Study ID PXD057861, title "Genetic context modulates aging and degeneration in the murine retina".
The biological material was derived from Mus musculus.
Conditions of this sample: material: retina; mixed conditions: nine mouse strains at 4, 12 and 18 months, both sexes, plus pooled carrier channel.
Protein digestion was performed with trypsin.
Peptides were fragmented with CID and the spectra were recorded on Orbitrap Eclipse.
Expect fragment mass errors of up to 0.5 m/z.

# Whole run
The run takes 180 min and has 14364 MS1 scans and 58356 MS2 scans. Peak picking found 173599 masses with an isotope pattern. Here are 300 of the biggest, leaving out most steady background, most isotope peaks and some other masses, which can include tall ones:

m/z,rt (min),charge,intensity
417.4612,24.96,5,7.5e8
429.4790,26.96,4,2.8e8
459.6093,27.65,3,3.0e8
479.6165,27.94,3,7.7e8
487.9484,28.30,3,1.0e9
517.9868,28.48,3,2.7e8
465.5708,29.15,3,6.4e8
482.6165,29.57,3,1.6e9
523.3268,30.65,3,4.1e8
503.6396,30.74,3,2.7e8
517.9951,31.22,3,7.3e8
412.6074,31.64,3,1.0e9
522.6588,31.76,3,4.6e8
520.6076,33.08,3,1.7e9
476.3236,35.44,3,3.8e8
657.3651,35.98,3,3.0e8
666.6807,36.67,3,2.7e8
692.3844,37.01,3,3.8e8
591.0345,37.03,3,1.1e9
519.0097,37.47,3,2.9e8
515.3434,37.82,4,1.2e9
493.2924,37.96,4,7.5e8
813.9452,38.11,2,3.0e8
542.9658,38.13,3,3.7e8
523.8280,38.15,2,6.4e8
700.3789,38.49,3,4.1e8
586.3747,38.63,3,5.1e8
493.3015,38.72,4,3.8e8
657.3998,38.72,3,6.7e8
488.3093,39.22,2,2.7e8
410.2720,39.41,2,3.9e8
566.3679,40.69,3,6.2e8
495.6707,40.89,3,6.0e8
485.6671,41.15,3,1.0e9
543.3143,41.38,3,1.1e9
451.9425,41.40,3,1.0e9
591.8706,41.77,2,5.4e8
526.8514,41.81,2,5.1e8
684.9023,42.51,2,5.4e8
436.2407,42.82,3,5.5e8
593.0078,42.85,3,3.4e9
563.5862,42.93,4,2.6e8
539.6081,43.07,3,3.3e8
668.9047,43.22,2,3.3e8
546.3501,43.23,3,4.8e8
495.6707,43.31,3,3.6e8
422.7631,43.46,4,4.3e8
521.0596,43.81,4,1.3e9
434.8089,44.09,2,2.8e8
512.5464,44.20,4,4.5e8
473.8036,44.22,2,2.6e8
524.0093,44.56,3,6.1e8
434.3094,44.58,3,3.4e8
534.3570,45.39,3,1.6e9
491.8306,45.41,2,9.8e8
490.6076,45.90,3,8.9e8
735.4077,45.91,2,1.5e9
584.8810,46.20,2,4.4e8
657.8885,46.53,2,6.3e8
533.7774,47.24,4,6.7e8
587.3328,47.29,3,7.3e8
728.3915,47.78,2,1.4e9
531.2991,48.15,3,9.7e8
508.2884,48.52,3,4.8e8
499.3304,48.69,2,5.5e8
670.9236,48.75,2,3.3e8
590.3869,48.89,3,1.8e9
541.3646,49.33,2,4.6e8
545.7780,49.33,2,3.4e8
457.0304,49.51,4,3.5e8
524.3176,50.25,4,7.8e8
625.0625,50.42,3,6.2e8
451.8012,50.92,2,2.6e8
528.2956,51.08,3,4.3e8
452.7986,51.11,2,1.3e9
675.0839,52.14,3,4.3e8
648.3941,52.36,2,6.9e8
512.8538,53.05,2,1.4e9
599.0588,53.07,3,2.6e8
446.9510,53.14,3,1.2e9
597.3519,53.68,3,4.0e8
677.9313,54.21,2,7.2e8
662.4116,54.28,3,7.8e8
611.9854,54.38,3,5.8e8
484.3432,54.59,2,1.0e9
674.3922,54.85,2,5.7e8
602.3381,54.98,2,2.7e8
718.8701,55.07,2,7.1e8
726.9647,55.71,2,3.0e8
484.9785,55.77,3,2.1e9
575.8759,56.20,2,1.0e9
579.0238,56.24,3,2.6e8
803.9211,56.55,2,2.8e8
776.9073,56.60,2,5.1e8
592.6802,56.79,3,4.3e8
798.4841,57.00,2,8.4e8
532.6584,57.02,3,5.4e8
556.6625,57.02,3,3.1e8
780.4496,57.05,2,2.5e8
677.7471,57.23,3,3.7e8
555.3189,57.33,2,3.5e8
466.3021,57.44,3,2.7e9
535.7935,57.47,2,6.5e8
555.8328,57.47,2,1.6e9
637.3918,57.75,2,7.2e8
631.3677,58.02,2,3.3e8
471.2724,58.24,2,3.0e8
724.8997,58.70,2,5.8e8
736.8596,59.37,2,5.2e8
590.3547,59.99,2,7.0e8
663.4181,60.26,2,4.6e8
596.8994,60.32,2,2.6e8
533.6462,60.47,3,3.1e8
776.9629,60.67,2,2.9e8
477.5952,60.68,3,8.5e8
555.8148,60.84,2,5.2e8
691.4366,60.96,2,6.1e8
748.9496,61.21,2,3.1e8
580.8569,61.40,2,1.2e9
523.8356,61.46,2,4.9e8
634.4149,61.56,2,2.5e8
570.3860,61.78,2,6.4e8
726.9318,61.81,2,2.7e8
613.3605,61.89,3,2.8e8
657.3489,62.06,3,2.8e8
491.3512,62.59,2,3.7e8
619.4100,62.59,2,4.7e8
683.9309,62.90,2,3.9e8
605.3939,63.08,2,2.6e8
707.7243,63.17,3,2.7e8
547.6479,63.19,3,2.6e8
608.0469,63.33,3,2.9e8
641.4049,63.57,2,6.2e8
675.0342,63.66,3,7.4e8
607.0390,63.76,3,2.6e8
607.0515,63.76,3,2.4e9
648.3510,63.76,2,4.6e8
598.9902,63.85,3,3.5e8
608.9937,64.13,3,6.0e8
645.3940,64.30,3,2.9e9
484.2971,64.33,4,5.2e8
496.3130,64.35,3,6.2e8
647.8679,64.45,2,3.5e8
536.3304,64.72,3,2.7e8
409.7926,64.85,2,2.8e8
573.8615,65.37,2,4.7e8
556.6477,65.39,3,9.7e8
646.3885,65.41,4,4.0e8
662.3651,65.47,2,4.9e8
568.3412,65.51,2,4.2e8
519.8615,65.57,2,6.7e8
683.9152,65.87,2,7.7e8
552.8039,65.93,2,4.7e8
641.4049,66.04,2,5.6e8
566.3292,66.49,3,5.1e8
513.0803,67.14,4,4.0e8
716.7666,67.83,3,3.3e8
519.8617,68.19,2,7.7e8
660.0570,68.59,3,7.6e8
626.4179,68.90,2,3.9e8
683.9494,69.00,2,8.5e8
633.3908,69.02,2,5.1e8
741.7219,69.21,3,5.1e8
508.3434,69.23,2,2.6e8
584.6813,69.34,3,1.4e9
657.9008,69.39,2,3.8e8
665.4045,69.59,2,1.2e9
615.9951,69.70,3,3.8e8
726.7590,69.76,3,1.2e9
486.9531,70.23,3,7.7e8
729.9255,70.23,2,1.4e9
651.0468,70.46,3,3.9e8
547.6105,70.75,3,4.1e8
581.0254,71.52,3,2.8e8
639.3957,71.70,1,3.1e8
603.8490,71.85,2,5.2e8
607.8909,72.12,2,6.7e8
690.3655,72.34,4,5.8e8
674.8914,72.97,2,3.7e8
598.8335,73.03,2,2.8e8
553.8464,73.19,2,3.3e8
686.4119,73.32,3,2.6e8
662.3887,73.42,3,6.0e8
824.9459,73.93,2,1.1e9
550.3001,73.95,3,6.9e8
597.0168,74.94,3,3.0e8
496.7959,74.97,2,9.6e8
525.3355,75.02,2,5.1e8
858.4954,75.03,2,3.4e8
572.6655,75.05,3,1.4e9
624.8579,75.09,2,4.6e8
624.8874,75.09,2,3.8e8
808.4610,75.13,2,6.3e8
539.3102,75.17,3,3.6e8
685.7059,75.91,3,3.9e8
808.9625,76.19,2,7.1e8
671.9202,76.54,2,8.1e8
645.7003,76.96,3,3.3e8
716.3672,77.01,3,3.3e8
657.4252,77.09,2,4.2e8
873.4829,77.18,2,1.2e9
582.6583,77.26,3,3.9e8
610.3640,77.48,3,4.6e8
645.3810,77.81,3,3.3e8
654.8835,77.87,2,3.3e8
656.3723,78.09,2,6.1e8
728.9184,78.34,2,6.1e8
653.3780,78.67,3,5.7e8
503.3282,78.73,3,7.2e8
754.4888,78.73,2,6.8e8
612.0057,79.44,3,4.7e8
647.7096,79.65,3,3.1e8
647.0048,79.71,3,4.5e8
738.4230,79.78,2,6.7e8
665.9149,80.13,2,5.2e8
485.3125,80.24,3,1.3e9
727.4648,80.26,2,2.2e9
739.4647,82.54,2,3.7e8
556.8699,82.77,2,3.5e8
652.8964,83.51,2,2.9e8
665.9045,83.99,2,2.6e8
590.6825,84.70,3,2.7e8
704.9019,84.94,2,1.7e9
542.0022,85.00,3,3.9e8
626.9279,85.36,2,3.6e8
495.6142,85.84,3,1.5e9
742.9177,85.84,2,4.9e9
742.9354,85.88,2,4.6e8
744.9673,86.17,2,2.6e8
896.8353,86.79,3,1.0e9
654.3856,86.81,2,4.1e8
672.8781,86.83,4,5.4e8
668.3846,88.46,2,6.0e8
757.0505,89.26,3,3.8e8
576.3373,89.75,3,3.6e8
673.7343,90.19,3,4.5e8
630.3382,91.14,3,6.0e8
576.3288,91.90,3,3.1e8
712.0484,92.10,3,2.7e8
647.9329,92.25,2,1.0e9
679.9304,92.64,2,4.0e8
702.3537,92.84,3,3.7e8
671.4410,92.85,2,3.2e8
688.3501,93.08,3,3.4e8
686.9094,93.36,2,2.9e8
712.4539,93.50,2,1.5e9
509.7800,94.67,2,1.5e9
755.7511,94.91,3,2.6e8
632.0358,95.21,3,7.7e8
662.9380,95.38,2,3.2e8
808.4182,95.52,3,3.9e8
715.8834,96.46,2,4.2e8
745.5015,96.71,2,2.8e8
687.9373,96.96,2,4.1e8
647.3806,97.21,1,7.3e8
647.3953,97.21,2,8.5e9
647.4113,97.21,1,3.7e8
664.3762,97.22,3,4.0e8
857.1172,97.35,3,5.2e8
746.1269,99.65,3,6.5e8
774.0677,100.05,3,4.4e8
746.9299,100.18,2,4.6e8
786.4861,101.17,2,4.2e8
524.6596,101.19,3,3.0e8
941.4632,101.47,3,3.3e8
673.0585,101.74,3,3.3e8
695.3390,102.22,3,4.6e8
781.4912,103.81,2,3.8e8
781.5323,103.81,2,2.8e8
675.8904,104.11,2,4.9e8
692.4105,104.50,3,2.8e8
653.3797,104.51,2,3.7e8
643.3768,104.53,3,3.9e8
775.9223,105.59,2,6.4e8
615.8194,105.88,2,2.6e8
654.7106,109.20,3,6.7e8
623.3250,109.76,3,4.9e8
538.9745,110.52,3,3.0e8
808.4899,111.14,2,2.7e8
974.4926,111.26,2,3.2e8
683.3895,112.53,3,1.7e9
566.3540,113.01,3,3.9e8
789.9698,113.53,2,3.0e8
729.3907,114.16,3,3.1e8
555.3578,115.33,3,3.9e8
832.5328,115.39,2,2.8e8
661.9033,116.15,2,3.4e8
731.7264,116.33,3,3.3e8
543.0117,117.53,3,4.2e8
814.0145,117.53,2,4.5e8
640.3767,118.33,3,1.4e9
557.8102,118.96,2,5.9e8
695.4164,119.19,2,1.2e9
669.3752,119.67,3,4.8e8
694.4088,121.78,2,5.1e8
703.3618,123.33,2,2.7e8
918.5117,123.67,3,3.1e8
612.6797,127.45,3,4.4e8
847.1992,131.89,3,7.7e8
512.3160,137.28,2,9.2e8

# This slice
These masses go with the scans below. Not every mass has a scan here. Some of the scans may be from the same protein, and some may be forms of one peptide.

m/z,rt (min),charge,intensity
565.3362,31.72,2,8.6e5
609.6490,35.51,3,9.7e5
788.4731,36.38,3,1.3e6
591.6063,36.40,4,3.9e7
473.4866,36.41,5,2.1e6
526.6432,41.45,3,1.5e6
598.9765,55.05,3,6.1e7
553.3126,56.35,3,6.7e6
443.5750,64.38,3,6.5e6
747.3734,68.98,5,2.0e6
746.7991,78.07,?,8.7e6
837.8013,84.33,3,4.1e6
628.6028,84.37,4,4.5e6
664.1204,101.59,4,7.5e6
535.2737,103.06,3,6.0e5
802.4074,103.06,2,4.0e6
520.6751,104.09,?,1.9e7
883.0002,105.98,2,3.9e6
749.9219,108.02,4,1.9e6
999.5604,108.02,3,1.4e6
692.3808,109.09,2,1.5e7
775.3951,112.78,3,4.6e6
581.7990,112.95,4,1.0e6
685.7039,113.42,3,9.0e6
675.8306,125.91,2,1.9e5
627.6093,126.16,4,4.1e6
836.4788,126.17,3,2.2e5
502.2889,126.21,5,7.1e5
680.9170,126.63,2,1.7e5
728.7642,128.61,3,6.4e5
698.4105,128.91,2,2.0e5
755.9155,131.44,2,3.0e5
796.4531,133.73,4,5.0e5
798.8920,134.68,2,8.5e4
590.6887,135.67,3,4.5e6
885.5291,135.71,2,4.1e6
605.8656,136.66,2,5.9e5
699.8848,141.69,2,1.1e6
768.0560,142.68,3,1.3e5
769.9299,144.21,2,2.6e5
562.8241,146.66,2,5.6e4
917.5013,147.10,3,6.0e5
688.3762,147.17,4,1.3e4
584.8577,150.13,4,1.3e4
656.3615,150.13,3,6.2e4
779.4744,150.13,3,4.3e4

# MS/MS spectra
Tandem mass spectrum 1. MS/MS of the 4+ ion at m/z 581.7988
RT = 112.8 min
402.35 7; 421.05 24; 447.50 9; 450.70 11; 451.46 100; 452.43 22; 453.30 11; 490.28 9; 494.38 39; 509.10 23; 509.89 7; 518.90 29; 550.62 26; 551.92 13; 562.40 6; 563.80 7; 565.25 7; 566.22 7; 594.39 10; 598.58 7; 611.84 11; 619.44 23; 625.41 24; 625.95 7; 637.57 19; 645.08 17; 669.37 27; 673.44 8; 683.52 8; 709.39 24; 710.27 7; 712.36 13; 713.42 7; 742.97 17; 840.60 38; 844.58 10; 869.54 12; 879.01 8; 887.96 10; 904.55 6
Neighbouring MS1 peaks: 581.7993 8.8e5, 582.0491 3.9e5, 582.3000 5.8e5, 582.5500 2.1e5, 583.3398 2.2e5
Fragment assignments:
  447.50 b2
  451.46 y1
  452.43 y1 M+1
  494.38 b6++
  518.90 y8++
  550.62 y2
  594.39 b3
  611.84 y10++
  619.44 y3-H2O
  637.57 y3
  645.08 b9++
  669.37 y11++
  673.44 b10++
  709.39 b4
  710.27 b4 M+1
  742.97 y12++
  840.60 b5
  844.58 b14++
  879.01 b15-H2O++
  887.96 b15++
  904.55 y6-H2O
Possible sequences:
1. (+304.21)-AAFDMFDADGGGDISVK(+304.21), 99%

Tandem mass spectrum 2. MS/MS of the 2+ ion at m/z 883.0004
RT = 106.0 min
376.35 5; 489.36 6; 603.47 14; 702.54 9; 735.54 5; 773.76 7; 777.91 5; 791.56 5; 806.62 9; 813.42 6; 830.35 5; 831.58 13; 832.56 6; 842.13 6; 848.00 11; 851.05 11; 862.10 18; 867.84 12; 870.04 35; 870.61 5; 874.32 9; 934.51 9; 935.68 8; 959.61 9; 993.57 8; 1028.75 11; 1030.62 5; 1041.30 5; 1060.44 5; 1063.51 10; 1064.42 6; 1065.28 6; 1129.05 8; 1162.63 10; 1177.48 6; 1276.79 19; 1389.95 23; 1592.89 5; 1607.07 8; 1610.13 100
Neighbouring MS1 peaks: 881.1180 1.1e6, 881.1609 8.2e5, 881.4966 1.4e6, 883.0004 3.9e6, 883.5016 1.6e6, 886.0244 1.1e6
Fragment assignments:
  376.35 b1
  489.36 b2
  603.47 b3
  702.54 b4
  735.54 y6
  806.62 y7
  813.42 b5-H2O
  831.58 b5
  832.56 b5 M+1
  874.32 p-H2O++
  934.51 y8
  959.61 b6
  1030.62 b7
  1063.51 y9
  1064.42 y9 M+1
  1162.63 y10
  1276.79 y11
  1389.95 y12
Possible sequences:
1. (+304.21)-AINVEQAFQTIAR, 99%

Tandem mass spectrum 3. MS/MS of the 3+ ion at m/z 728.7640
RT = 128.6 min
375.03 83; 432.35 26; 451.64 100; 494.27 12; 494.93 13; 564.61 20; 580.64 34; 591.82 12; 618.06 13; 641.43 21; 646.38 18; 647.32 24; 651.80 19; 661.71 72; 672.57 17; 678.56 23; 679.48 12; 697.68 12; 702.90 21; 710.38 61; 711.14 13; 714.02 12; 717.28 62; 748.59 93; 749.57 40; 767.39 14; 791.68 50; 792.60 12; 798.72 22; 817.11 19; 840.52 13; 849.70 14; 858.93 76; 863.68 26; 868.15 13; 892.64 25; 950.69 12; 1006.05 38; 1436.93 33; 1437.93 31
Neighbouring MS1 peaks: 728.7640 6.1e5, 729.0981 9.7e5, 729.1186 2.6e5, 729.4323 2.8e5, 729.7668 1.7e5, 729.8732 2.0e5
Fragment assignments:
  375.03 y4++
  432.35 y5++
  451.64 y1
  564.61 y2
  618.06 b8++
  647.32 y9++
  651.80 y3
  661.71 b9++
  678.56 b3
  679.48 b3 M+1
  697.68 y10++
  710.38 b10-H2O++
  748.59 y4
  749.57 y4 M+1
  767.39 b11++
  791.68 b4
  792.60 b4 M+1
  858.93 b13-H2O++
  863.68 y5
  892.64 b5
  950.69 y6
  1006.05 b6
  1436.93 b10
  1437.93 b10 M+1
Possible sequences:
1. (+304.21)-IFLITLDNSDPSLK(+304.21), 99%

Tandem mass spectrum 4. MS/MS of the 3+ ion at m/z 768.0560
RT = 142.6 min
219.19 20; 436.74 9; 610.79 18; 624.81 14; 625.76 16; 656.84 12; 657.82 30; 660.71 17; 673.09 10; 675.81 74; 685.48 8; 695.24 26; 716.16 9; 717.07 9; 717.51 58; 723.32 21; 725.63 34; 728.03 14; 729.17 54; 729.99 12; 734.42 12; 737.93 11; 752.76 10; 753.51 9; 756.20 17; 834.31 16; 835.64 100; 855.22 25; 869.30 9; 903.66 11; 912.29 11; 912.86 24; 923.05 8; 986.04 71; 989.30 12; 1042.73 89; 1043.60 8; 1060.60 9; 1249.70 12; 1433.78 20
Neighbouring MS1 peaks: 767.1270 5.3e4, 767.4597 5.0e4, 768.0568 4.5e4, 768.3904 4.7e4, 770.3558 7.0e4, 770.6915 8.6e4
Fragment assignments:
  219.19 y2
  610.79 b8++
  675.81 b4
  717.51 b10++
  835.64 b5
  855.22 b12++
  869.30 y7
  903.66 b13-H2O++
  912.86 b13++
  986.04 b14++
  1042.73 b15++
  1060.60 b7
  1433.78 b10
Possible sequences:
1. (+304.21)-LTGVC(+57.02)PQC(+57.02)NVQFDFLTV, 90%

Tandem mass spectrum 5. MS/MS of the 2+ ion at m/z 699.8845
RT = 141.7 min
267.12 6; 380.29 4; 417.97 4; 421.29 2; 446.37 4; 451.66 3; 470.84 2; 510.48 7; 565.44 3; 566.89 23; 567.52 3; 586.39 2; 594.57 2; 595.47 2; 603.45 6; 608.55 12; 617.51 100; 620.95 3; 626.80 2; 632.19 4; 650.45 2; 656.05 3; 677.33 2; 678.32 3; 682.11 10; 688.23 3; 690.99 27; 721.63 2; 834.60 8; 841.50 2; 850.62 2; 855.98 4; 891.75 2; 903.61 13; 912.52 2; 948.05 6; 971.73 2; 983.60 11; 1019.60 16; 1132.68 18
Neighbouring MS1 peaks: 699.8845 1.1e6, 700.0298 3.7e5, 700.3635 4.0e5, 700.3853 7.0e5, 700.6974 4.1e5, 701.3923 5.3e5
Fragment assignments:
  267.12 y2
  380.29 y3
  565.44 y5
  678.32 y6
  690.99 p-H2O++
  721.63 b4
  834.60 b5
  1019.60 b7
  1132.68 b8
Possible sequences:
1. (+304.21)-LMGDLGQLTF, 99%

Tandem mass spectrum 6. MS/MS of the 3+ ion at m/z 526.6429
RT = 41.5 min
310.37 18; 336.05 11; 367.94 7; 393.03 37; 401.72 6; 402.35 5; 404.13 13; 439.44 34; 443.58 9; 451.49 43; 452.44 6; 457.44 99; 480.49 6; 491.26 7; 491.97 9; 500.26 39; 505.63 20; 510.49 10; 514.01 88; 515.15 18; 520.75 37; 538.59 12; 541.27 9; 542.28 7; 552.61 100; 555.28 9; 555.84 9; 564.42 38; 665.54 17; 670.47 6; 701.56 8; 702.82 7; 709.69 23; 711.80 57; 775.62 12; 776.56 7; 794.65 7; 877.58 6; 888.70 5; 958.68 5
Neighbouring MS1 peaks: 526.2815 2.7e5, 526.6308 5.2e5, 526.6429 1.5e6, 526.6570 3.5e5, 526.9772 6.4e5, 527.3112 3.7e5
Fragment assignments:
  336.05 b3++
  393.03 b4++
  404.13 b1
  451.49 y1
  452.44 y1 M+1
  457.44 b5++
  510.49 y6-H2O++
  514.01 b6++
  520.75 p-H2O+++
  541.27 b2
  552.61 y2
  555.28 b7-H2O++
  564.42 b7++
  665.54 y3
  670.47 b3
  794.65 y4
Possible sequences:
1. (+304.21)-VHENEITK(+304.21), 99%

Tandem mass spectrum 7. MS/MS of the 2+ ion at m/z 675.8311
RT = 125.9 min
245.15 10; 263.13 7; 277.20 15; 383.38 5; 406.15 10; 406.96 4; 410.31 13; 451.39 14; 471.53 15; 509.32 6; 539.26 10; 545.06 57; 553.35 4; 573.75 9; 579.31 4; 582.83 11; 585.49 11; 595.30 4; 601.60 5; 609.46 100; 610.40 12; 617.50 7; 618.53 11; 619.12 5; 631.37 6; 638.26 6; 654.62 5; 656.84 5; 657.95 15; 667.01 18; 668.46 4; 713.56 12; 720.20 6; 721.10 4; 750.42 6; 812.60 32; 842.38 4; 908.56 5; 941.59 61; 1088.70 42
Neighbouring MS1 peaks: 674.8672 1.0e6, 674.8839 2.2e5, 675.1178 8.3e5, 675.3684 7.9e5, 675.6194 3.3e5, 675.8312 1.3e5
Fragment assignments:
  245.15 y2-H2O
  263.13 y2
  410.31 y3
  509.32 b2
  539.26 y4
  638.26 y5
  667.01 p-H2O++
  713.56 b4
  812.60 b5
  842.38 y7
  941.59 b6
  1088.70 b7
Possible sequences:
1. (+304.21)-GFGFVEFED, 99%

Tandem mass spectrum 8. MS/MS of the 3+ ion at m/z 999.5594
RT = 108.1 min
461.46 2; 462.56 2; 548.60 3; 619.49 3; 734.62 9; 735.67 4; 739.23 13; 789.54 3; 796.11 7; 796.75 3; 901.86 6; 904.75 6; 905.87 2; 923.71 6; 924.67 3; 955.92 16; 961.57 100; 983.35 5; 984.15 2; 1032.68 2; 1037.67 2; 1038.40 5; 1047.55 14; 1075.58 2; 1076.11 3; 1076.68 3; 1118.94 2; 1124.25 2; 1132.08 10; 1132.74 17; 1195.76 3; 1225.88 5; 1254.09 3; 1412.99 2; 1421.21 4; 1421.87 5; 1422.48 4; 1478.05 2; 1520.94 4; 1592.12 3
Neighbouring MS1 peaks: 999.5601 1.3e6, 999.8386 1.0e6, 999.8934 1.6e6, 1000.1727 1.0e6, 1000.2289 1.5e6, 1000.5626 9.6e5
Fragment assignments:
  462.56 b2++
  548.60 y2
  734.62 y3
  735.67 y3 M+1
  739.23 b7++
  796.11 b8++
  901.86 b10++
  904.75 y5
  905.87 y5 M+1
  923.71 b2
  924.67 b2 M+1
  961.57 b16+++
  983.35 b11++
  1032.68 y6
  1037.67 y15++
  1047.55 b12++
  1132.08 b14++
  1195.76 y7
  1254.09 y16++
  1520.94 y10
Possible sequences:
1. (+304.21)-WK(+304.21)PPMIDNPNYQGIWK(+304.21)P, 99%

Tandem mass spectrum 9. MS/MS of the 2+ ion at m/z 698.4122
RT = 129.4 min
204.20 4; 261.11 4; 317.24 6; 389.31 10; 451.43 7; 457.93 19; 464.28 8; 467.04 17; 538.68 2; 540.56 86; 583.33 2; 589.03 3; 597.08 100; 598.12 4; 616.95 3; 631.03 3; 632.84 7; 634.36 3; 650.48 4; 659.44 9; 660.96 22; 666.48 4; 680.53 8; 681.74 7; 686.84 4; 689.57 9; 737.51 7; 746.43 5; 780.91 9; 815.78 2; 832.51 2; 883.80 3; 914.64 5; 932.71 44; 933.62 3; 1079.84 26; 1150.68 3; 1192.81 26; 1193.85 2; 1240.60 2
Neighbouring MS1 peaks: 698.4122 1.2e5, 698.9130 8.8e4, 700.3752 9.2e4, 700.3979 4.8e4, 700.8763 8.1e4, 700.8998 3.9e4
Fragment assignments:
  204.20 y2
  317.24 y3
  464.28 y4
  650.48 y6
  659.44 b4
  689.57 p-H2O++
  737.51 y7
  746.43 b5
  832.51 y8-H2O
  914.64 b7-H2O
  932.71 b7
  933.62 b7 M+1
  1079.84 b8
  1192.81 b9
  1193.85 b9 M+1
Possible sequences:
1. (+304.21)-ALGISSVFLQG, 99%

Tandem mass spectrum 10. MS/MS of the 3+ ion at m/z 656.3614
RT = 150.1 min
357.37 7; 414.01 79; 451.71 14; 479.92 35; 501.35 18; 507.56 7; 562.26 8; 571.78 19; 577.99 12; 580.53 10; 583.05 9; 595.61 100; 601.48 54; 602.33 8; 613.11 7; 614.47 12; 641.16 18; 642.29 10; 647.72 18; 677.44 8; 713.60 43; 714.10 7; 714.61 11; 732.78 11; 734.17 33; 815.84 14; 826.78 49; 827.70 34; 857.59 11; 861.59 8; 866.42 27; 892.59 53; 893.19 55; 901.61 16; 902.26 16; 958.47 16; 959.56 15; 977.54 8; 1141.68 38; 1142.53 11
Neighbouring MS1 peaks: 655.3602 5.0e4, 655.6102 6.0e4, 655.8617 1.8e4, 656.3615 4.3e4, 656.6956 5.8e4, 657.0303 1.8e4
Fragment assignments:
  357.37 b4++
  414.01 b5++
  501.35 y4
  614.47 y5
  713.60 b4
  734.17 b11++
  815.84 b12++
  826.78 b5
  866.42 b13++
  892.59 b14-H2O++
  901.61 b14++
  1141.68 y10
  1142.53 y10 M+1
Possible sequences:
1. (+304.21)-IPVVLPEDEGIYTAF, 90%

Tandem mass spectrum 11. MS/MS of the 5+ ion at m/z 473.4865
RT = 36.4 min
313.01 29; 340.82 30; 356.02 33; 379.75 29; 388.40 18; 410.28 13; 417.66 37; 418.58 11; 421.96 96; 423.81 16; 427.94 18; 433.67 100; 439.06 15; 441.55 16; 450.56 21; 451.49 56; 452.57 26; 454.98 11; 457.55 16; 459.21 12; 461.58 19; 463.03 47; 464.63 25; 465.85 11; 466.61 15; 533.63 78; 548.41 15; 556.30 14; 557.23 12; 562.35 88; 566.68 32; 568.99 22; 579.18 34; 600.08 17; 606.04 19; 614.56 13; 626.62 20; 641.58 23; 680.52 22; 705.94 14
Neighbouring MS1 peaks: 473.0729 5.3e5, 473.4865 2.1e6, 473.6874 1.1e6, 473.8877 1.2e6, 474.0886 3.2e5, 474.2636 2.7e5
Fragment assignments:
  433.67 b2++ or b1
  451.49 y1
  533.63 b4++
  562.35 b7+++
  566.68 y2
  568.99 b5++
  614.56 y5++
  626.62 b6++
  680.52 y3
Possible sequences:
1. (+304.21)-QK(+304.21)AEADK(+304.21)NDK(+304.21), 98%

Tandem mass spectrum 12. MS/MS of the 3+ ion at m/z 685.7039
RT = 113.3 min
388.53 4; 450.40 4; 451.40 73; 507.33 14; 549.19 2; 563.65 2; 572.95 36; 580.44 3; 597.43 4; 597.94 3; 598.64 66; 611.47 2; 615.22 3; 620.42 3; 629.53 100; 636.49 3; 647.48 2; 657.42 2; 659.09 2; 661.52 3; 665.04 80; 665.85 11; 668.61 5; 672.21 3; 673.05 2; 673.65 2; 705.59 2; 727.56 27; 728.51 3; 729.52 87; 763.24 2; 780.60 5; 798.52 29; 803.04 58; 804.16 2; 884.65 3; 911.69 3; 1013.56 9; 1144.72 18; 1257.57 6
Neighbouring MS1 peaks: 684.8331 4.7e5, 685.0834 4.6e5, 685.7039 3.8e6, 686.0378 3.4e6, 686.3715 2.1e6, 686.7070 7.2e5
Fragment assignments:
  451.40 y1
  507.33 b6++
  572.95 b7++
  580.44 y2-H2O
  598.64 y2
  620.42 b8-H2O++
  629.53 b8++
  665.04 b9++
  668.61 b3
  727.56 y3
  728.51 y3 M+1
  729.52 b10++
  780.60 y4-H2O
  798.52 y4
  803.04 b11++
  884.65 b5
  911.69 y5
  1013.56 b6
  1144.72 b7
  1257.57 b8
Possible sequences:
1. (+304.21)-SYLSEEMIAEFK(+304.21), 99%

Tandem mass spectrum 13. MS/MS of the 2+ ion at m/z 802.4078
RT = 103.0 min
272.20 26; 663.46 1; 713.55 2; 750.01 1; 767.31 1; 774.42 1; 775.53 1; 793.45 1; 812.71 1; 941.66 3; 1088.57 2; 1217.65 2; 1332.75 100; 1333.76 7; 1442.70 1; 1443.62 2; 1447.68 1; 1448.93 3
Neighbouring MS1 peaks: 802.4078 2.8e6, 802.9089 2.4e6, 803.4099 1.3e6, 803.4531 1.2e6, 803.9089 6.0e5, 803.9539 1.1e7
Relative to scan 7, the neutral mass is about 253.15 Da heavier. Recurring here: that scan's b4, b5 and b6.
Fragment assignments:
  272.20 y2
  713.55 b4
  774.42 y6-H2O
  812.71 b5
  941.66 b6
  1217.65 b8
  1332.75 b9
  1333.76 b9 M+1
Possible sequences:
1. (+304.21)-GFGFVEFEDPR, 99%

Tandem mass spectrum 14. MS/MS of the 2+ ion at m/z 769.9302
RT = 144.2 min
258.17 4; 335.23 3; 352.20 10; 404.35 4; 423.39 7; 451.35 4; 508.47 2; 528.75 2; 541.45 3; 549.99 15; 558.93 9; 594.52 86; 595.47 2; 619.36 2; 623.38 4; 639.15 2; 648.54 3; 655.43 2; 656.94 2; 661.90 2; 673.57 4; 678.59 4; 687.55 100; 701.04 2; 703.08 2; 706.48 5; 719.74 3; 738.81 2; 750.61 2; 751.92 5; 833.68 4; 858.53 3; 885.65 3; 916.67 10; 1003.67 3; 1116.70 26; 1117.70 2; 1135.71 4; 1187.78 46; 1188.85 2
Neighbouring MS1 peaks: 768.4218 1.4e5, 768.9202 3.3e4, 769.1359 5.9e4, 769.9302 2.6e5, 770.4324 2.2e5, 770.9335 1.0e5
Fragment assignments:
  335.23 y2-NH3
  352.20 y2
  404.35 b1
  423.39 y3
  619.36 b4
  623.38 y5
  678.59 a5
  706.48 b5
  833.68 y7
  916.67 b7
  1003.67 b8
  1116.70 b9
  1135.71 y11
  1187.78 b10
  1188.85 b10 M+1
Possible sequences:
1. (+304.21)-VAGSSPISIAWF, 99%

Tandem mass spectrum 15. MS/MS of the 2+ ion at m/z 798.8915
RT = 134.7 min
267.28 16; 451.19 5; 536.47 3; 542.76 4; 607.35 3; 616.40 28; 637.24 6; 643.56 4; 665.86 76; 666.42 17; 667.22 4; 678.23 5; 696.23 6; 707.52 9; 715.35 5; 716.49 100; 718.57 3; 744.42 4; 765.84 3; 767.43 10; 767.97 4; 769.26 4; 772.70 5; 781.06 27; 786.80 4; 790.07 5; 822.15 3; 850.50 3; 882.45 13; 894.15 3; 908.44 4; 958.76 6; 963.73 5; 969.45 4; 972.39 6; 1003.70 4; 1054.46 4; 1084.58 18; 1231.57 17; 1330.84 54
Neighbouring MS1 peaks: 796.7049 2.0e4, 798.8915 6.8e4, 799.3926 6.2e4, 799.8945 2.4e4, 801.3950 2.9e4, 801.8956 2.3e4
Fragment assignments:
  267.28 y2
  678.23 b3-H2O
  696.23 b3
  715.35 y6
  767.43 a4
  790.07 p-H2O++
  882.45 b5
  969.45 b6
  1084.58 b7
  1231.57 b8
  1330.84 b9
Possible sequences:
1. (+304.21)-FDEVSSDFVTF, 99%

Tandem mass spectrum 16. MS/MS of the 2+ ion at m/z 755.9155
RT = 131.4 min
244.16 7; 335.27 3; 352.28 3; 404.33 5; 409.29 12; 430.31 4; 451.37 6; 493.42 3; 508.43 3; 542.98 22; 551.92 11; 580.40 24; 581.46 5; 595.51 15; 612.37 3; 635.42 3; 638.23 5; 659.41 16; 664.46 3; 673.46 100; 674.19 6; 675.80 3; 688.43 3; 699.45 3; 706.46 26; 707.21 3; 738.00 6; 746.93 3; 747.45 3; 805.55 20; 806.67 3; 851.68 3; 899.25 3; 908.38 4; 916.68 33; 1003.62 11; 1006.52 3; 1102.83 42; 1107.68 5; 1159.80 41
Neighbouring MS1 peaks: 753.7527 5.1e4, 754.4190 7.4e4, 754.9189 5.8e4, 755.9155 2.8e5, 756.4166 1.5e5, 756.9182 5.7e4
Fragment assignments:
  335.27 y2-NH3
  352.28 y2
  404.33 b1
  409.29 y3
  508.43 y4
  595.51 y5
  635.42 b4
  688.43 b5-H2O
  706.46 b5
  805.55 y7
  806.67 y7 M+1
  916.68 b7
  1003.62 b8
  1102.83 b9
  1107.68 y11
  1159.80 b10
Possible sequences:
1. (+304.21)-VSGSAPISVGWF, 99%

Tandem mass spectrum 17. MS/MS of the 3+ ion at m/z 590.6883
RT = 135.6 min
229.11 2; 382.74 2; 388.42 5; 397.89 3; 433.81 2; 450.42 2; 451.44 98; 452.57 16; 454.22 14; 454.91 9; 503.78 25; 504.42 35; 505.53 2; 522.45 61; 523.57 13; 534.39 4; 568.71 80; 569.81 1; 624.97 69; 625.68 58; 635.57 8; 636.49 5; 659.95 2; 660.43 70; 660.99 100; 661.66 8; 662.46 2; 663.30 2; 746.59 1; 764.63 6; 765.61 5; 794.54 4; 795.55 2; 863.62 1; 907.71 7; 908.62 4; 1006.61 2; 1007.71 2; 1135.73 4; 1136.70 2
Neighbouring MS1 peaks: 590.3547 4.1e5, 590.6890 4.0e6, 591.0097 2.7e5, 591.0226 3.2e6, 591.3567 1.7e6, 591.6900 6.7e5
Fragment assignments:
  397.89 b4++
  451.44 y1
  452.57 y1 M+1
  454.22 b5++
  503.78 b6++
  522.45 y2
  523.57 y2 M+1
  568.71 b7++
  624.97 b8++
  635.57 y3
  660.43 b9++
  764.63 y4
  794.54 b4
  795.55 b4 M+1
  863.62 y5
  907.71 b5
  908.62 b5 M+1
  1006.61 b6
  1135.73 b7
  1136.70 b7 M+1
Possible sequences:
1. (+304.21)-VMQMLVELAK(+304.21), 99%

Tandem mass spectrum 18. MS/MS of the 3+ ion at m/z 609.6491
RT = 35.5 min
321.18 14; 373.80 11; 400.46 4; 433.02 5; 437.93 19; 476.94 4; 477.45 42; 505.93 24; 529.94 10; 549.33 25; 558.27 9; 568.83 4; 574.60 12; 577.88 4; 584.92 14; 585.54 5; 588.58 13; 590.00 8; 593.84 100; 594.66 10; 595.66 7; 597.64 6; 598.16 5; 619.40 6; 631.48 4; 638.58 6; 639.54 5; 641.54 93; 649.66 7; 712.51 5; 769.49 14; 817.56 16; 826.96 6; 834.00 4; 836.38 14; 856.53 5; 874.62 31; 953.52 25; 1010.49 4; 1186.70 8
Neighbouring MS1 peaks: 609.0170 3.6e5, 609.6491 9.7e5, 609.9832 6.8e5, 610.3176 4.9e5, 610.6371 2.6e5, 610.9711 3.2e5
Fragment assignments:
  321.18 y7++
  373.80 b5++
  437.93 b7++
  477.45 y11++
  505.93 y12++
  529.94 b9++
  549.33 b10-H2O++
  558.27 b10++
  584.92 b11-H2O++
  590.00 y14++
  593.84 b11++
  631.48 b4-H2O
  641.54 y7
  649.66 b4
  712.51 y8
  769.49 y9
  817.56 b6
  826.96 b17++
  874.62 b7
  953.52 y11
  1010.49 y12
  1186.70 b11
Possible sequences:
1. (+304.21)-GETGPAGPSGAP(+15.99)GPAGAR, 30%

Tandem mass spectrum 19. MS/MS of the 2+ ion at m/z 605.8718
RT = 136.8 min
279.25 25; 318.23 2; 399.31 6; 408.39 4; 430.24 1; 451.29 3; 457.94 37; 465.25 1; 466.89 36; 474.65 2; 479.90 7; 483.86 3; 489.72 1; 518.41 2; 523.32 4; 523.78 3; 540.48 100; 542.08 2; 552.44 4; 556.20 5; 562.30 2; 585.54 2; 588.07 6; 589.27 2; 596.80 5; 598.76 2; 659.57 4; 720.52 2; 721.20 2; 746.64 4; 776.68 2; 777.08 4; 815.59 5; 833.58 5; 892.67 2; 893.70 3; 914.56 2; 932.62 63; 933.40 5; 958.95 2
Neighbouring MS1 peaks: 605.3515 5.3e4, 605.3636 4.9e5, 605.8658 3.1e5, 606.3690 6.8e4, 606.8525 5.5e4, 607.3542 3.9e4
Against scan 9, the neutral mass is about 185.08 Da lighter. Shared peaks include scan 9's b4, b5 and b7. Moved by the same mass: that scan's y4 to 279.25 (y2 here), y7 to 552.44 (y5 here).
Fragment assignments:
  279.25 y2
  518.41 a3
  552.44 y5
  659.57 b4
  746.64 b5
  815.59 b6-H2O
  833.58 b6
  914.56 b7-H2O
  932.62 b7
Possible sequences:
1. (+304.21)-ALGISSVFL, 99%

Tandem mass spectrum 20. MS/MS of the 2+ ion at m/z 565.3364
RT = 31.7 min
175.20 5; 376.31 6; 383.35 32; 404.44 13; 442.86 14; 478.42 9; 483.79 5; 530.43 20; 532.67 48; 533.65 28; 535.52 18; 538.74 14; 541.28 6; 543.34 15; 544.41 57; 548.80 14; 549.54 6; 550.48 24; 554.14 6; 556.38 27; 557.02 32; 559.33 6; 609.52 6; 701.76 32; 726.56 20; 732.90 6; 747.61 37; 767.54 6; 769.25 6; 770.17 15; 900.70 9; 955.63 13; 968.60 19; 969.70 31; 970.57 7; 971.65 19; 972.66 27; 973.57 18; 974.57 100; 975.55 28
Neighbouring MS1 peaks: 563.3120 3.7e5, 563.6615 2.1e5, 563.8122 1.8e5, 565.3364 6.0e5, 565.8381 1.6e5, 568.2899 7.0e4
Fragment assignments:
  175.20 y1
  376.31 a1
  383.35 y3
  404.44 b1
  442.86 b5++
  478.42 b6++
  556.38 p-H2O++
  726.56 y6
  747.61 b4
  955.63 b6
Possible sequences:
1. (+304.21)-VTIEHAR, 80%

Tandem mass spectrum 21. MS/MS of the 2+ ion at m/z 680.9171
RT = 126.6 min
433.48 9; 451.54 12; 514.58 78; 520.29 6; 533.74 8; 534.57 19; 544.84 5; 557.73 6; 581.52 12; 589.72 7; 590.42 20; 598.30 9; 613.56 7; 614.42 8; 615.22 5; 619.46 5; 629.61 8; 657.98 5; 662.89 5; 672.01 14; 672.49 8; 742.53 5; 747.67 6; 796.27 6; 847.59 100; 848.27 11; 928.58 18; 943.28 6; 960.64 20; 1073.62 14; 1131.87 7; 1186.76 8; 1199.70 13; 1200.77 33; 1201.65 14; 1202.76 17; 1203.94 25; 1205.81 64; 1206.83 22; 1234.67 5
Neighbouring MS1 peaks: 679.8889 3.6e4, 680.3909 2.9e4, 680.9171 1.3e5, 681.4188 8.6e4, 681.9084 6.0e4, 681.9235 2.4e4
Fragment assignments:
  433.48 b1
  514.58 y4
  619.46 b2
  629.61 y5
  672.01 p-H2O++
  742.53 y6
  847.59 b4
  928.58 y7
  960.64 b5
  1073.62 b6
  1186.76 b7
Possible sequences:
1. (+304.21)-QWIDLLLR, 99%

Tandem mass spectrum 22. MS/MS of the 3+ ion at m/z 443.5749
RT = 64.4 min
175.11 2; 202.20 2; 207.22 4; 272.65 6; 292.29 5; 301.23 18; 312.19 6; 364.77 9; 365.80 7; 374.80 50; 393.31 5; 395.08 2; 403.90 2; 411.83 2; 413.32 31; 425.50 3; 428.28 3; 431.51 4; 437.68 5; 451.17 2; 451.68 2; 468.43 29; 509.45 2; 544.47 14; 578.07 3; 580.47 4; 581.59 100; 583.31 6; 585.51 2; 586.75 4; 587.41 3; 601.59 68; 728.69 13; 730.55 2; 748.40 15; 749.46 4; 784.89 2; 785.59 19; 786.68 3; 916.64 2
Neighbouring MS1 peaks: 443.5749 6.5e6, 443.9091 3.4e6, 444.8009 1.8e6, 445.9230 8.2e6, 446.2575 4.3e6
Fragment assignments:
  207.22 y3++
  292.29 y5-H2O++
  301.23 y5++
  312.19 y2
  364.77 b3++
  374.80 y6++
  393.31 b4++
  413.32 y3
  431.51 y7++
  468.43 b1
  509.45 b6++
  544.47 y4
  578.07 b7++
  581.59 b2
  601.59 y5
  728.69 b3
  748.40 y6
  749.46 y6 M+1
  785.59 b4
  786.68 b4 M+1
  916.64 b5
Possible sequences:
1. (+304.21)-YIFGMTHR, 99%

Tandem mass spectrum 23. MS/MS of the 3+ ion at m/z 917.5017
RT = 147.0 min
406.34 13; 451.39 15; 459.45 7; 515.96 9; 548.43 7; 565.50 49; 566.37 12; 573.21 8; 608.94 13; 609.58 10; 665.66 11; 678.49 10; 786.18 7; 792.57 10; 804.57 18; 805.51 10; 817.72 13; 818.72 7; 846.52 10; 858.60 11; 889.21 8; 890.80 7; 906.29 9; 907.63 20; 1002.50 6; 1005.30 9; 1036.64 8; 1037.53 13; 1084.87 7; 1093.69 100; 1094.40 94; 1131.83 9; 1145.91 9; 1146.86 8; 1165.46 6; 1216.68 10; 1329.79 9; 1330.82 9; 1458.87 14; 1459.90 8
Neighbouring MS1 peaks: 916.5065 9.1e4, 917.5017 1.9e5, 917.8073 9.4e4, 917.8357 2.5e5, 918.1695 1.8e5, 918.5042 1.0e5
Fragment assignments:
  406.34 b1
  451.39 y1
  459.45 b6++
  515.96 b7++
  548.43 y2-NH3
  565.50 y2
  566.37 y2 M+1
  608.94 b9++
  665.66 b10++
  678.49 y3
  792.57 y4
  804.57 b5
  805.51 b5 M+1
  907.63 y5
  1036.64 y6
  1037.53 b16++
  1084.87 b17-H2O++
  1093.69 b17++
  1216.68 b9
  1329.79 b10
  1330.82 b10 M+1
  1458.87 b11
  1459.90 b11 M+1
Possible sequences:
1. (+304.21)-TPMGIILDALEQQEDNINK(+304.21), 99%

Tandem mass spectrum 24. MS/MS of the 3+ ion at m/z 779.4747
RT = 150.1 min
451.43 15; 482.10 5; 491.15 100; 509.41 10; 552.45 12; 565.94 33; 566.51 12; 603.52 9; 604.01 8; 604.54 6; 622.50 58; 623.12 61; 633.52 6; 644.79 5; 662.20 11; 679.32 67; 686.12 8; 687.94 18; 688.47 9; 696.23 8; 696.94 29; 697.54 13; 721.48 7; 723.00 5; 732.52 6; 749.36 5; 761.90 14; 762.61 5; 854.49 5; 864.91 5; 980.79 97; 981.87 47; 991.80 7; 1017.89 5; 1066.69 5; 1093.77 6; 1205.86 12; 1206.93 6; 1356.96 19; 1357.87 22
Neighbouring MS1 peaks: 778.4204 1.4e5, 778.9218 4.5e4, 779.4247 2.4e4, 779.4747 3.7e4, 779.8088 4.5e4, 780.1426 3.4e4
Fragment assignments:
  451.43 y1
  491.15 y6++
  509.41 b7++
  552.45 y2
  565.94 b8++
  604.01 y8++
  622.50 b9++
  679.32 b10++
  980.79 y6
  981.87 y6 M+1
  1017.89 b7
  1093.77 y7
  1356.96 b10
Possible sequences:
1. (+304.21)-ASINVLDLIIPPSFTK(+304.21), 90%

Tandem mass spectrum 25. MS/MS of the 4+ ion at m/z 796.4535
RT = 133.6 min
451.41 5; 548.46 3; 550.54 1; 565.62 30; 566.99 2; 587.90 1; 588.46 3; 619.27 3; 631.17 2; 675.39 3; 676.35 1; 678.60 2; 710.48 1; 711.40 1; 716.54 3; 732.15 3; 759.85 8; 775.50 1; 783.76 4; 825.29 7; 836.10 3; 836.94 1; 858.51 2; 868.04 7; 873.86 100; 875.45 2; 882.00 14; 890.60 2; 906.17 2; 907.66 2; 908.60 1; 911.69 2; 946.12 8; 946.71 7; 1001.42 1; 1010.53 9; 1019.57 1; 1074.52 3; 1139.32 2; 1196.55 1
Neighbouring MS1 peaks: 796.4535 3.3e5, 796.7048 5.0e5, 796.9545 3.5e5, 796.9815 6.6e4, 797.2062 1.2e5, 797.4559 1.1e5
Relative to scan 23, this peptide measures about 432.30 Da heavier. Recurring here: that scan's y1, y2 and y3. Moved by the same mass, divided by the ion's charge: that scan's b7++ to 732.15 (b8++ here), b9++ to 825.29 (b10++ here), b10++ to 882.00 (b11++ here).
Fragment assignments:
  451.41 y1
  548.46 y2-NH3
  565.62 y2
  619.27 b6++
  678.60 y3
  732.15 b8++
  759.85 y10-NH3++ or b15+++
  825.29 b10++
  882.00 b11++
  946.12 b12++
  1010.53 b13++
  1074.52 b14++
Possible sequences:
1. (+304.21)-K(+304.21)TPMGIILDALEQQEDNINK(+304.21), 99%

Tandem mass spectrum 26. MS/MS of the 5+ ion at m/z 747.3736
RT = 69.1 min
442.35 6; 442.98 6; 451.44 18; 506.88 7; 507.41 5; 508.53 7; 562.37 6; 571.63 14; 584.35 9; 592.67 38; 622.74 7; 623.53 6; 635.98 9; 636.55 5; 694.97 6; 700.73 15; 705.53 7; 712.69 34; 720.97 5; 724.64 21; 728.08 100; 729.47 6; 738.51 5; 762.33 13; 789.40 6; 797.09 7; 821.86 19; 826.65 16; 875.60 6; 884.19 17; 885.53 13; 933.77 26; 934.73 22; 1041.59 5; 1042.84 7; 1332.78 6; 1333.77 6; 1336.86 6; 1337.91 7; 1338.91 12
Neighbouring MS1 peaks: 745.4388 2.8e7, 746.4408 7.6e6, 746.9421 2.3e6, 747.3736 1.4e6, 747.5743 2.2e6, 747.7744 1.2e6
Fragment assignments:
  442.35 y2++
  451.44 y1
  506.88 y3++
  571.63 y4++
  592.67 b5++
  635.98 y5++
  700.73 y6++
  705.53 b7++
  728.08 p-H3PO4^5
  762.33 b8++
  826.65 b9++
  884.19 b10++
  885.53 y10-H3PO4++
  933.77 b11++
  1041.59 y12++
Possible sequences:
1. (+304.21)-ESDDK(+304.21)PEIEDVGS(+79.97)DEEEEEK(+304.21)K(+304.21), 90%

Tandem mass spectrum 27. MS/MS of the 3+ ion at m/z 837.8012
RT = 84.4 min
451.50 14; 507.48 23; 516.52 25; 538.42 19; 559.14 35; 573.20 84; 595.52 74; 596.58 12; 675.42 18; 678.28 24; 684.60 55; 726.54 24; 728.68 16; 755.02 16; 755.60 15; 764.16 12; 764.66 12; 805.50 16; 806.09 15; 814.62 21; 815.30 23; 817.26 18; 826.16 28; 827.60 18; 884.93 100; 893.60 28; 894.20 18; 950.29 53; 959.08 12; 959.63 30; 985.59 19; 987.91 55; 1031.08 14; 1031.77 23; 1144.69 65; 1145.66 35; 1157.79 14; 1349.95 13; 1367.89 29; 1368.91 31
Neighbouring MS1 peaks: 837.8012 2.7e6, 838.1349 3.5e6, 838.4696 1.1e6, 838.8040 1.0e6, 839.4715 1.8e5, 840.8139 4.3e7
Fragment assignments:
  451.50 y1
  516.52 b7++
  538.42 y2
  573.20 b8++
  595.52 y3
  596.58 y3 M+1
  678.28 b10++
  684.60 y11++
  726.54 y4
  728.68 b11++
  755.02 b12-H2O++
  764.16 b12++
  814.62 b13++
  827.60 y5
  884.93 b15-H2O++ or y6
  893.60 b15++
  950.29 b16-H2O++
  959.08 b16++
  985.59 y7
  987.91 b17++
  1031.08 b18++
  1031.77 b7
  1144.69 b8
  1145.66 b8 M+1
  1157.79 y9
  1367.89 y11
  1368.91 y11 M+1
Possible sequences:
1. (+304.21)-IQHGFSGIPITATGTMGSK(+304.21), 99%

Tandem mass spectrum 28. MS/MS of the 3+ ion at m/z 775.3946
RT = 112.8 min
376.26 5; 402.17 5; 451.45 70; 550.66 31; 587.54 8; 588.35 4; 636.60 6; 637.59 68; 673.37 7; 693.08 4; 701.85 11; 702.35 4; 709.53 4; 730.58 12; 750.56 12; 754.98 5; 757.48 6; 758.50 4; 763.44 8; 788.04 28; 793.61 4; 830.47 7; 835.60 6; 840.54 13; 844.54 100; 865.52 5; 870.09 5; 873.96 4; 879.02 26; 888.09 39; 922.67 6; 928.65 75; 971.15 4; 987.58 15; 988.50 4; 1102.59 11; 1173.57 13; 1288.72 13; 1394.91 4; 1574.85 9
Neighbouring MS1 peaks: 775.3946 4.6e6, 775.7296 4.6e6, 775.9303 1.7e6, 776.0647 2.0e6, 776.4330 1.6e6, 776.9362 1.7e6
The same neutral mass as scan 1, at another charge and at about the same time. The peaks in common include that scan's b4, b5, b10++, b14++, b15++, y1, y2 and y3.
Fragment assignments:
  451.45 y1
  550.66 y2
  587.54 b8++
  637.59 y3
  673.37 b10++
  693.08 b11-H2O++
  701.85 b11++
  709.53 b4
  730.58 b12++
  750.56 y4
  788.04 b13++
  835.60 b14-H2O++
  840.54 b5
  844.54 b14++
  879.02 b15-H2O++
  888.09 b15++
  922.67 y6
  928.65 b16-H2O++
  987.58 b6
  988.50 b6 M+1
  1102.59 b7
  1173.57 b8
  1288.72 b9
  1574.85 b13
Possible sequences:
1. (+304.21)-AAFDMFDADGGGDISVK(+304.21), 99%

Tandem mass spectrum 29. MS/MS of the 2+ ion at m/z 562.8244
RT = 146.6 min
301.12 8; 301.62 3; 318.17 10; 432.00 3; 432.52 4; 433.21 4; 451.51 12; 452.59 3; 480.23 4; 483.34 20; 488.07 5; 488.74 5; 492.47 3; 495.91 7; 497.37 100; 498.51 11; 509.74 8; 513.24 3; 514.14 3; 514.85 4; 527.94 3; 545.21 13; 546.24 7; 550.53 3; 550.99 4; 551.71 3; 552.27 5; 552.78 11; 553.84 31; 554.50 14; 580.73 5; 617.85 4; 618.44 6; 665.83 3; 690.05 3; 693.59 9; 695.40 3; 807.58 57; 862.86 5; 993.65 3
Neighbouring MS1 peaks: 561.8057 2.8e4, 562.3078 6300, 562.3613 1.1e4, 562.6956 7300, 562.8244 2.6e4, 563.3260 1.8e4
Fragment assignments:
  318.17 y2
  432.52 y3
  433.21 b2
  545.21 y4
  553.84 p-H2O++
  693.59 b4
  807.58 b5
  993.65 b6
Possible sequences:
1. (+304.21)-AGFLNWL, 98%

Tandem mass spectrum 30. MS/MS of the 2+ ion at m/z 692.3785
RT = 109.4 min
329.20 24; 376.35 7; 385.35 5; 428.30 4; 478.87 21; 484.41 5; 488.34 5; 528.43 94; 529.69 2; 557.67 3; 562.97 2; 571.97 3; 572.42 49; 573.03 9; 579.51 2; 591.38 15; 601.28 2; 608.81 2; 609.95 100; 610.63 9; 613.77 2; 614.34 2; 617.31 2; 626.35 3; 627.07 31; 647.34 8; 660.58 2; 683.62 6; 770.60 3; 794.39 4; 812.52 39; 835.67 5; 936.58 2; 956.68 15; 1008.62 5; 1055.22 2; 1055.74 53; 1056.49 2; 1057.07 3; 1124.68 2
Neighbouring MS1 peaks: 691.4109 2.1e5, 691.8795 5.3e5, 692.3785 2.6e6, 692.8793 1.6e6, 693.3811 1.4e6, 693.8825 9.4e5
Fragment assignments:
  329.20 y2
  376.35 b1
  428.30 y3
  572.42 b3
  614.34 y5
  683.62 p-H2O++
  770.60 b5
  794.39 y7-H2O
  812.52 y7
  956.68 b7
  1008.62 y9
  1055.74 b8
Possible sequences:
1. (+304.21)-APVPTGEVYF, 99%

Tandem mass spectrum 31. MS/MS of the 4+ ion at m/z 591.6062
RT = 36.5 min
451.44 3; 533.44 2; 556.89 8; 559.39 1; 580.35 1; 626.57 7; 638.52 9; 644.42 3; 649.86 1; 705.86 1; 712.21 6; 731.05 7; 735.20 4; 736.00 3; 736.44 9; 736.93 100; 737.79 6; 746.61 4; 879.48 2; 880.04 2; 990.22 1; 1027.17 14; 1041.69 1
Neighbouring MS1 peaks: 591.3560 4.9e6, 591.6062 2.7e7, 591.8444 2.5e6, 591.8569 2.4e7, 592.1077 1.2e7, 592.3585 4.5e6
Fragment assignments:
  451.44 y1
  556.89 y4++
  626.57 b6++
  638.52 b9+++ or y9-H2O+++
  644.42 y9+++
Possible sequences:
1. (+304.21)-QK(+304.21)AEADK(+304.21)NDK(+304.21), 90%

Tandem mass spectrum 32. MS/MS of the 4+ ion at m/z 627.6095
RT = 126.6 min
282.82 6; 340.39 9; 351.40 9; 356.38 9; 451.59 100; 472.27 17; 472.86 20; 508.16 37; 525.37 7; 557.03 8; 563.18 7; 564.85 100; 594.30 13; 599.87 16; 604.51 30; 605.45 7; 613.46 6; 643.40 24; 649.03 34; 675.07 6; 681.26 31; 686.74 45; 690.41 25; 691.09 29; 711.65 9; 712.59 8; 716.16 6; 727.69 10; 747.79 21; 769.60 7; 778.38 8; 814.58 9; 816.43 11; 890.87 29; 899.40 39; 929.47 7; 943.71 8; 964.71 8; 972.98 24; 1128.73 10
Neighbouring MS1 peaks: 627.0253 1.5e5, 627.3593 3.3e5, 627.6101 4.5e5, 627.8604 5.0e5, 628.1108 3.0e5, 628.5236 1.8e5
Fragment assignments:
  282.82 y2++
  351.40 b3++
  356.38 y3++
  451.59 y1
  508.16 b6++
  564.85 y2 or b7++
  604.51 b2
  605.45 b2 M+1
  613.46 b8++
  690.41 y9++
  711.65 y3
  727.69 b10++
  747.79 y10++
  778.38 b11++
  814.58 b4
  899.40 b13++
  943.71 b5
  972.98 b14++
  1128.73 b7
Possible sequences:
1. (+304.21)-WLPLEANPEVTNQFLK(+304.21), 99%

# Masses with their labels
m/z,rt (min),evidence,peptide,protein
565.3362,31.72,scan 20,(+304.21)-VTIEHAR (uncertain),"Srsf5, if the peptide is right"
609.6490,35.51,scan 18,(+304.21)-GETGPAGPSGAP(+15.99)GPAGAR (only a guess),"Col3a1, if the peptide is right"
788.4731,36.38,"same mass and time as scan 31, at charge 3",(+304.21)-QK(+304.21)AEADK(+304.21)NDK(+304.21),Hsp90aa1 (or a close relative)
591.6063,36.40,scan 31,(+304.21)-QK(+304.21)AEADK(+304.21)NDK(+304.21),Hsp90aa1 (or a close relative)
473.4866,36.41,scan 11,(+304.21)-QK(+304.21)AEADK(+304.21)NDK(+304.21),Hsp90aa1 (or a close relative)
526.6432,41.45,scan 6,(+304.21)-VHENEITK(+304.21),Dcn
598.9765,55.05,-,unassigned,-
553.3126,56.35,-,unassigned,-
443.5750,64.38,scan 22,(+304.21)-YIFGMTHR,Ndufa9
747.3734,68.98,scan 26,(+304.21)-ESDDK(+304.21)PEIEDVGS(+79.97)DEEEEEK(+304.21)K(+304.21),Hsp90aa1
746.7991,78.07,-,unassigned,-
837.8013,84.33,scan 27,(+304.21)-IQHGFSGIPITATGTMGSK(+304.21),Impdh1
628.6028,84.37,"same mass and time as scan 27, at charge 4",(+304.21)-IQHGFSGIPITATGTMGSK(+304.21),Impdh1
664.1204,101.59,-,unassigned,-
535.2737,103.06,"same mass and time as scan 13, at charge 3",(+304.21)-GFGFVEFEDPR,Srsf5
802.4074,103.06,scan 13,(+304.21)-GFGFVEFEDPR,Srsf5
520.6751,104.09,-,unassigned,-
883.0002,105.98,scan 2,(+304.21)-AINVEQAFQTIAR,Rab7a
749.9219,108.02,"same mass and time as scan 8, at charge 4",(+304.21)-WK(+304.21)PPMIDNPNYQGIWK(+304.21)P,Canx
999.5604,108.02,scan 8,(+304.21)-WK(+304.21)PPMIDNPNYQGIWK(+304.21)P,Canx
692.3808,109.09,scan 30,(+304.21)-APVPTGEVYF,Canx
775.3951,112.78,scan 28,(+304.21)-AAFDMFDADGGGDISVK(+304.21),Tnnc2
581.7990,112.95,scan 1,(+304.21)-AAFDMFDADGGGDISVK(+304.21),Tnnc2
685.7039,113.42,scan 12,(+304.21)-SYLSEEMIAEFK(+304.21),Tnnc2
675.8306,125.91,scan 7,(+304.21)-GFGFVEFED,Srsf5
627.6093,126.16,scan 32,(+304.21)-WLPLEANPEVTNQFLK(+304.21),Uchl3 (or a close relative)
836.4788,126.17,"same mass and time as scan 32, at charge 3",(+304.21)-WLPLEANPEVTNQFLK(+304.21),Uchl3 (or a close relative)
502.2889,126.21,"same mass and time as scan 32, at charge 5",(+304.21)-WLPLEANPEVTNQFLK(+304.21),Uchl3 (or a close relative)
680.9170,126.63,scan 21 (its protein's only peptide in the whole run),(+304.21)-QWIDLLLR,Utp6 (rests on one peptide)
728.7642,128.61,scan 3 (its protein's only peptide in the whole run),(+304.21)-IFLITLDNSDPSLK(+304.21),Ube4a (rests on one peptide)
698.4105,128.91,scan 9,(+304.21)-ALGISSVFLQG,Bfsp2
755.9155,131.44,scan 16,(+304.21)-VSGSAPISVGWF,Ttn
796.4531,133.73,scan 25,(+304.21)-K(+304.21)TPMGIILDALEQQEDNINK(+304.21),Arl6ip5
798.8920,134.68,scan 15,(+304.21)-FDEVSSDFVTF,Ttn
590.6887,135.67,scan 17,(+304.21)-VMQMLVELAK(+304.21),Gpi
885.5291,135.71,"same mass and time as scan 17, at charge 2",(+304.21)-VMQMLVELAK(+304.21),Gpi
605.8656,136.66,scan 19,(+304.21)-ALGISSVFL,Bfsp2
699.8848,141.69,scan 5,(+304.21)-LMGDLGQLTF,Ndufa9
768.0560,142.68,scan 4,(+304.21)-LTGVC(+57.02)PQC(+57.02)NVQFDFLTV,Abca8a
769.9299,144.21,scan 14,(+304.21)-VAGSSPISIAWF,Ttn
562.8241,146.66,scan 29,(+304.21)-AGFLNWL,Dnajc28
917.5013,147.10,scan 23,(+304.21)-TPMGIILDALEQQEDNINK(+304.21),Arl6ip5
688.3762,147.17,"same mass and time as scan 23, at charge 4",(+304.21)-TPMGIILDALEQQEDNINK(+304.21),Arl6ip5
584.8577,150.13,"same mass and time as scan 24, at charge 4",(+304.21)-ASINVLDLIIPPSFTK(+304.21),Ttn
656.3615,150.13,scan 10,(+304.21)-IPVVLPEDEGIYTAF,Ttn
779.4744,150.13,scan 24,(+304.21)-ASINVLDLIIPPSFTK(+304.21),Ttn

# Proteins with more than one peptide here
- Scans 1, 12 and 28: 2 peptides of Troponin C, skeletal muscle (Tnnc2, P20801). These scans cover residues 10-38 of its 160 residues.
- Scans 5 and 22: 2 peptides of NADH dehydrogenase [ubiquinone] 1 alpha subcomplex subunit 9, mitochondrial (Ndufa9, Q9DC69). These scans cover residues 96-105 and 279-286 of its 377 residues.
- Scans 7 and 13: 2 peptides of Serine/arginine-rich splicing factor 5 (Srsf5, O35326). These scans cover residues 38-48 of its 269 residues. Scan 20 may belong here too.
- Scans 8 and 30: 2 peptides of Calnexin (Canx, P35564). These scans cover residues 63-72 and 384-400 of its 591 residues.
- Scans 9 and 19: 2 peptides of Phakinin (Bfsp2, Q6NVD9). These scans cover residues 78-88 of its 416 residues.
- Scans 10, 14, 15, 16 and 24: 5 peptides of Titin (Ttn, A2ASS6). These scans cover residues 1353-1367, 5552-5567, 6711-6722, 7652-7663 and 22957-22967 of its 35213 residues.
- Scans 11, 26 and 31: 2 peptides of Heat shock protein HSP 90-alpha (Hsp90aa1, P07901). These scans cover residues 251-271 and 649-658 of its 733 residues. 1 of the peptides could also come from a close relative.
- Scans 23 and 25: 2 peptides of PRA1 family protein 3 (Arl6ip5, Q8R5J9). These scans cover residues 159-178 of its 188 residues.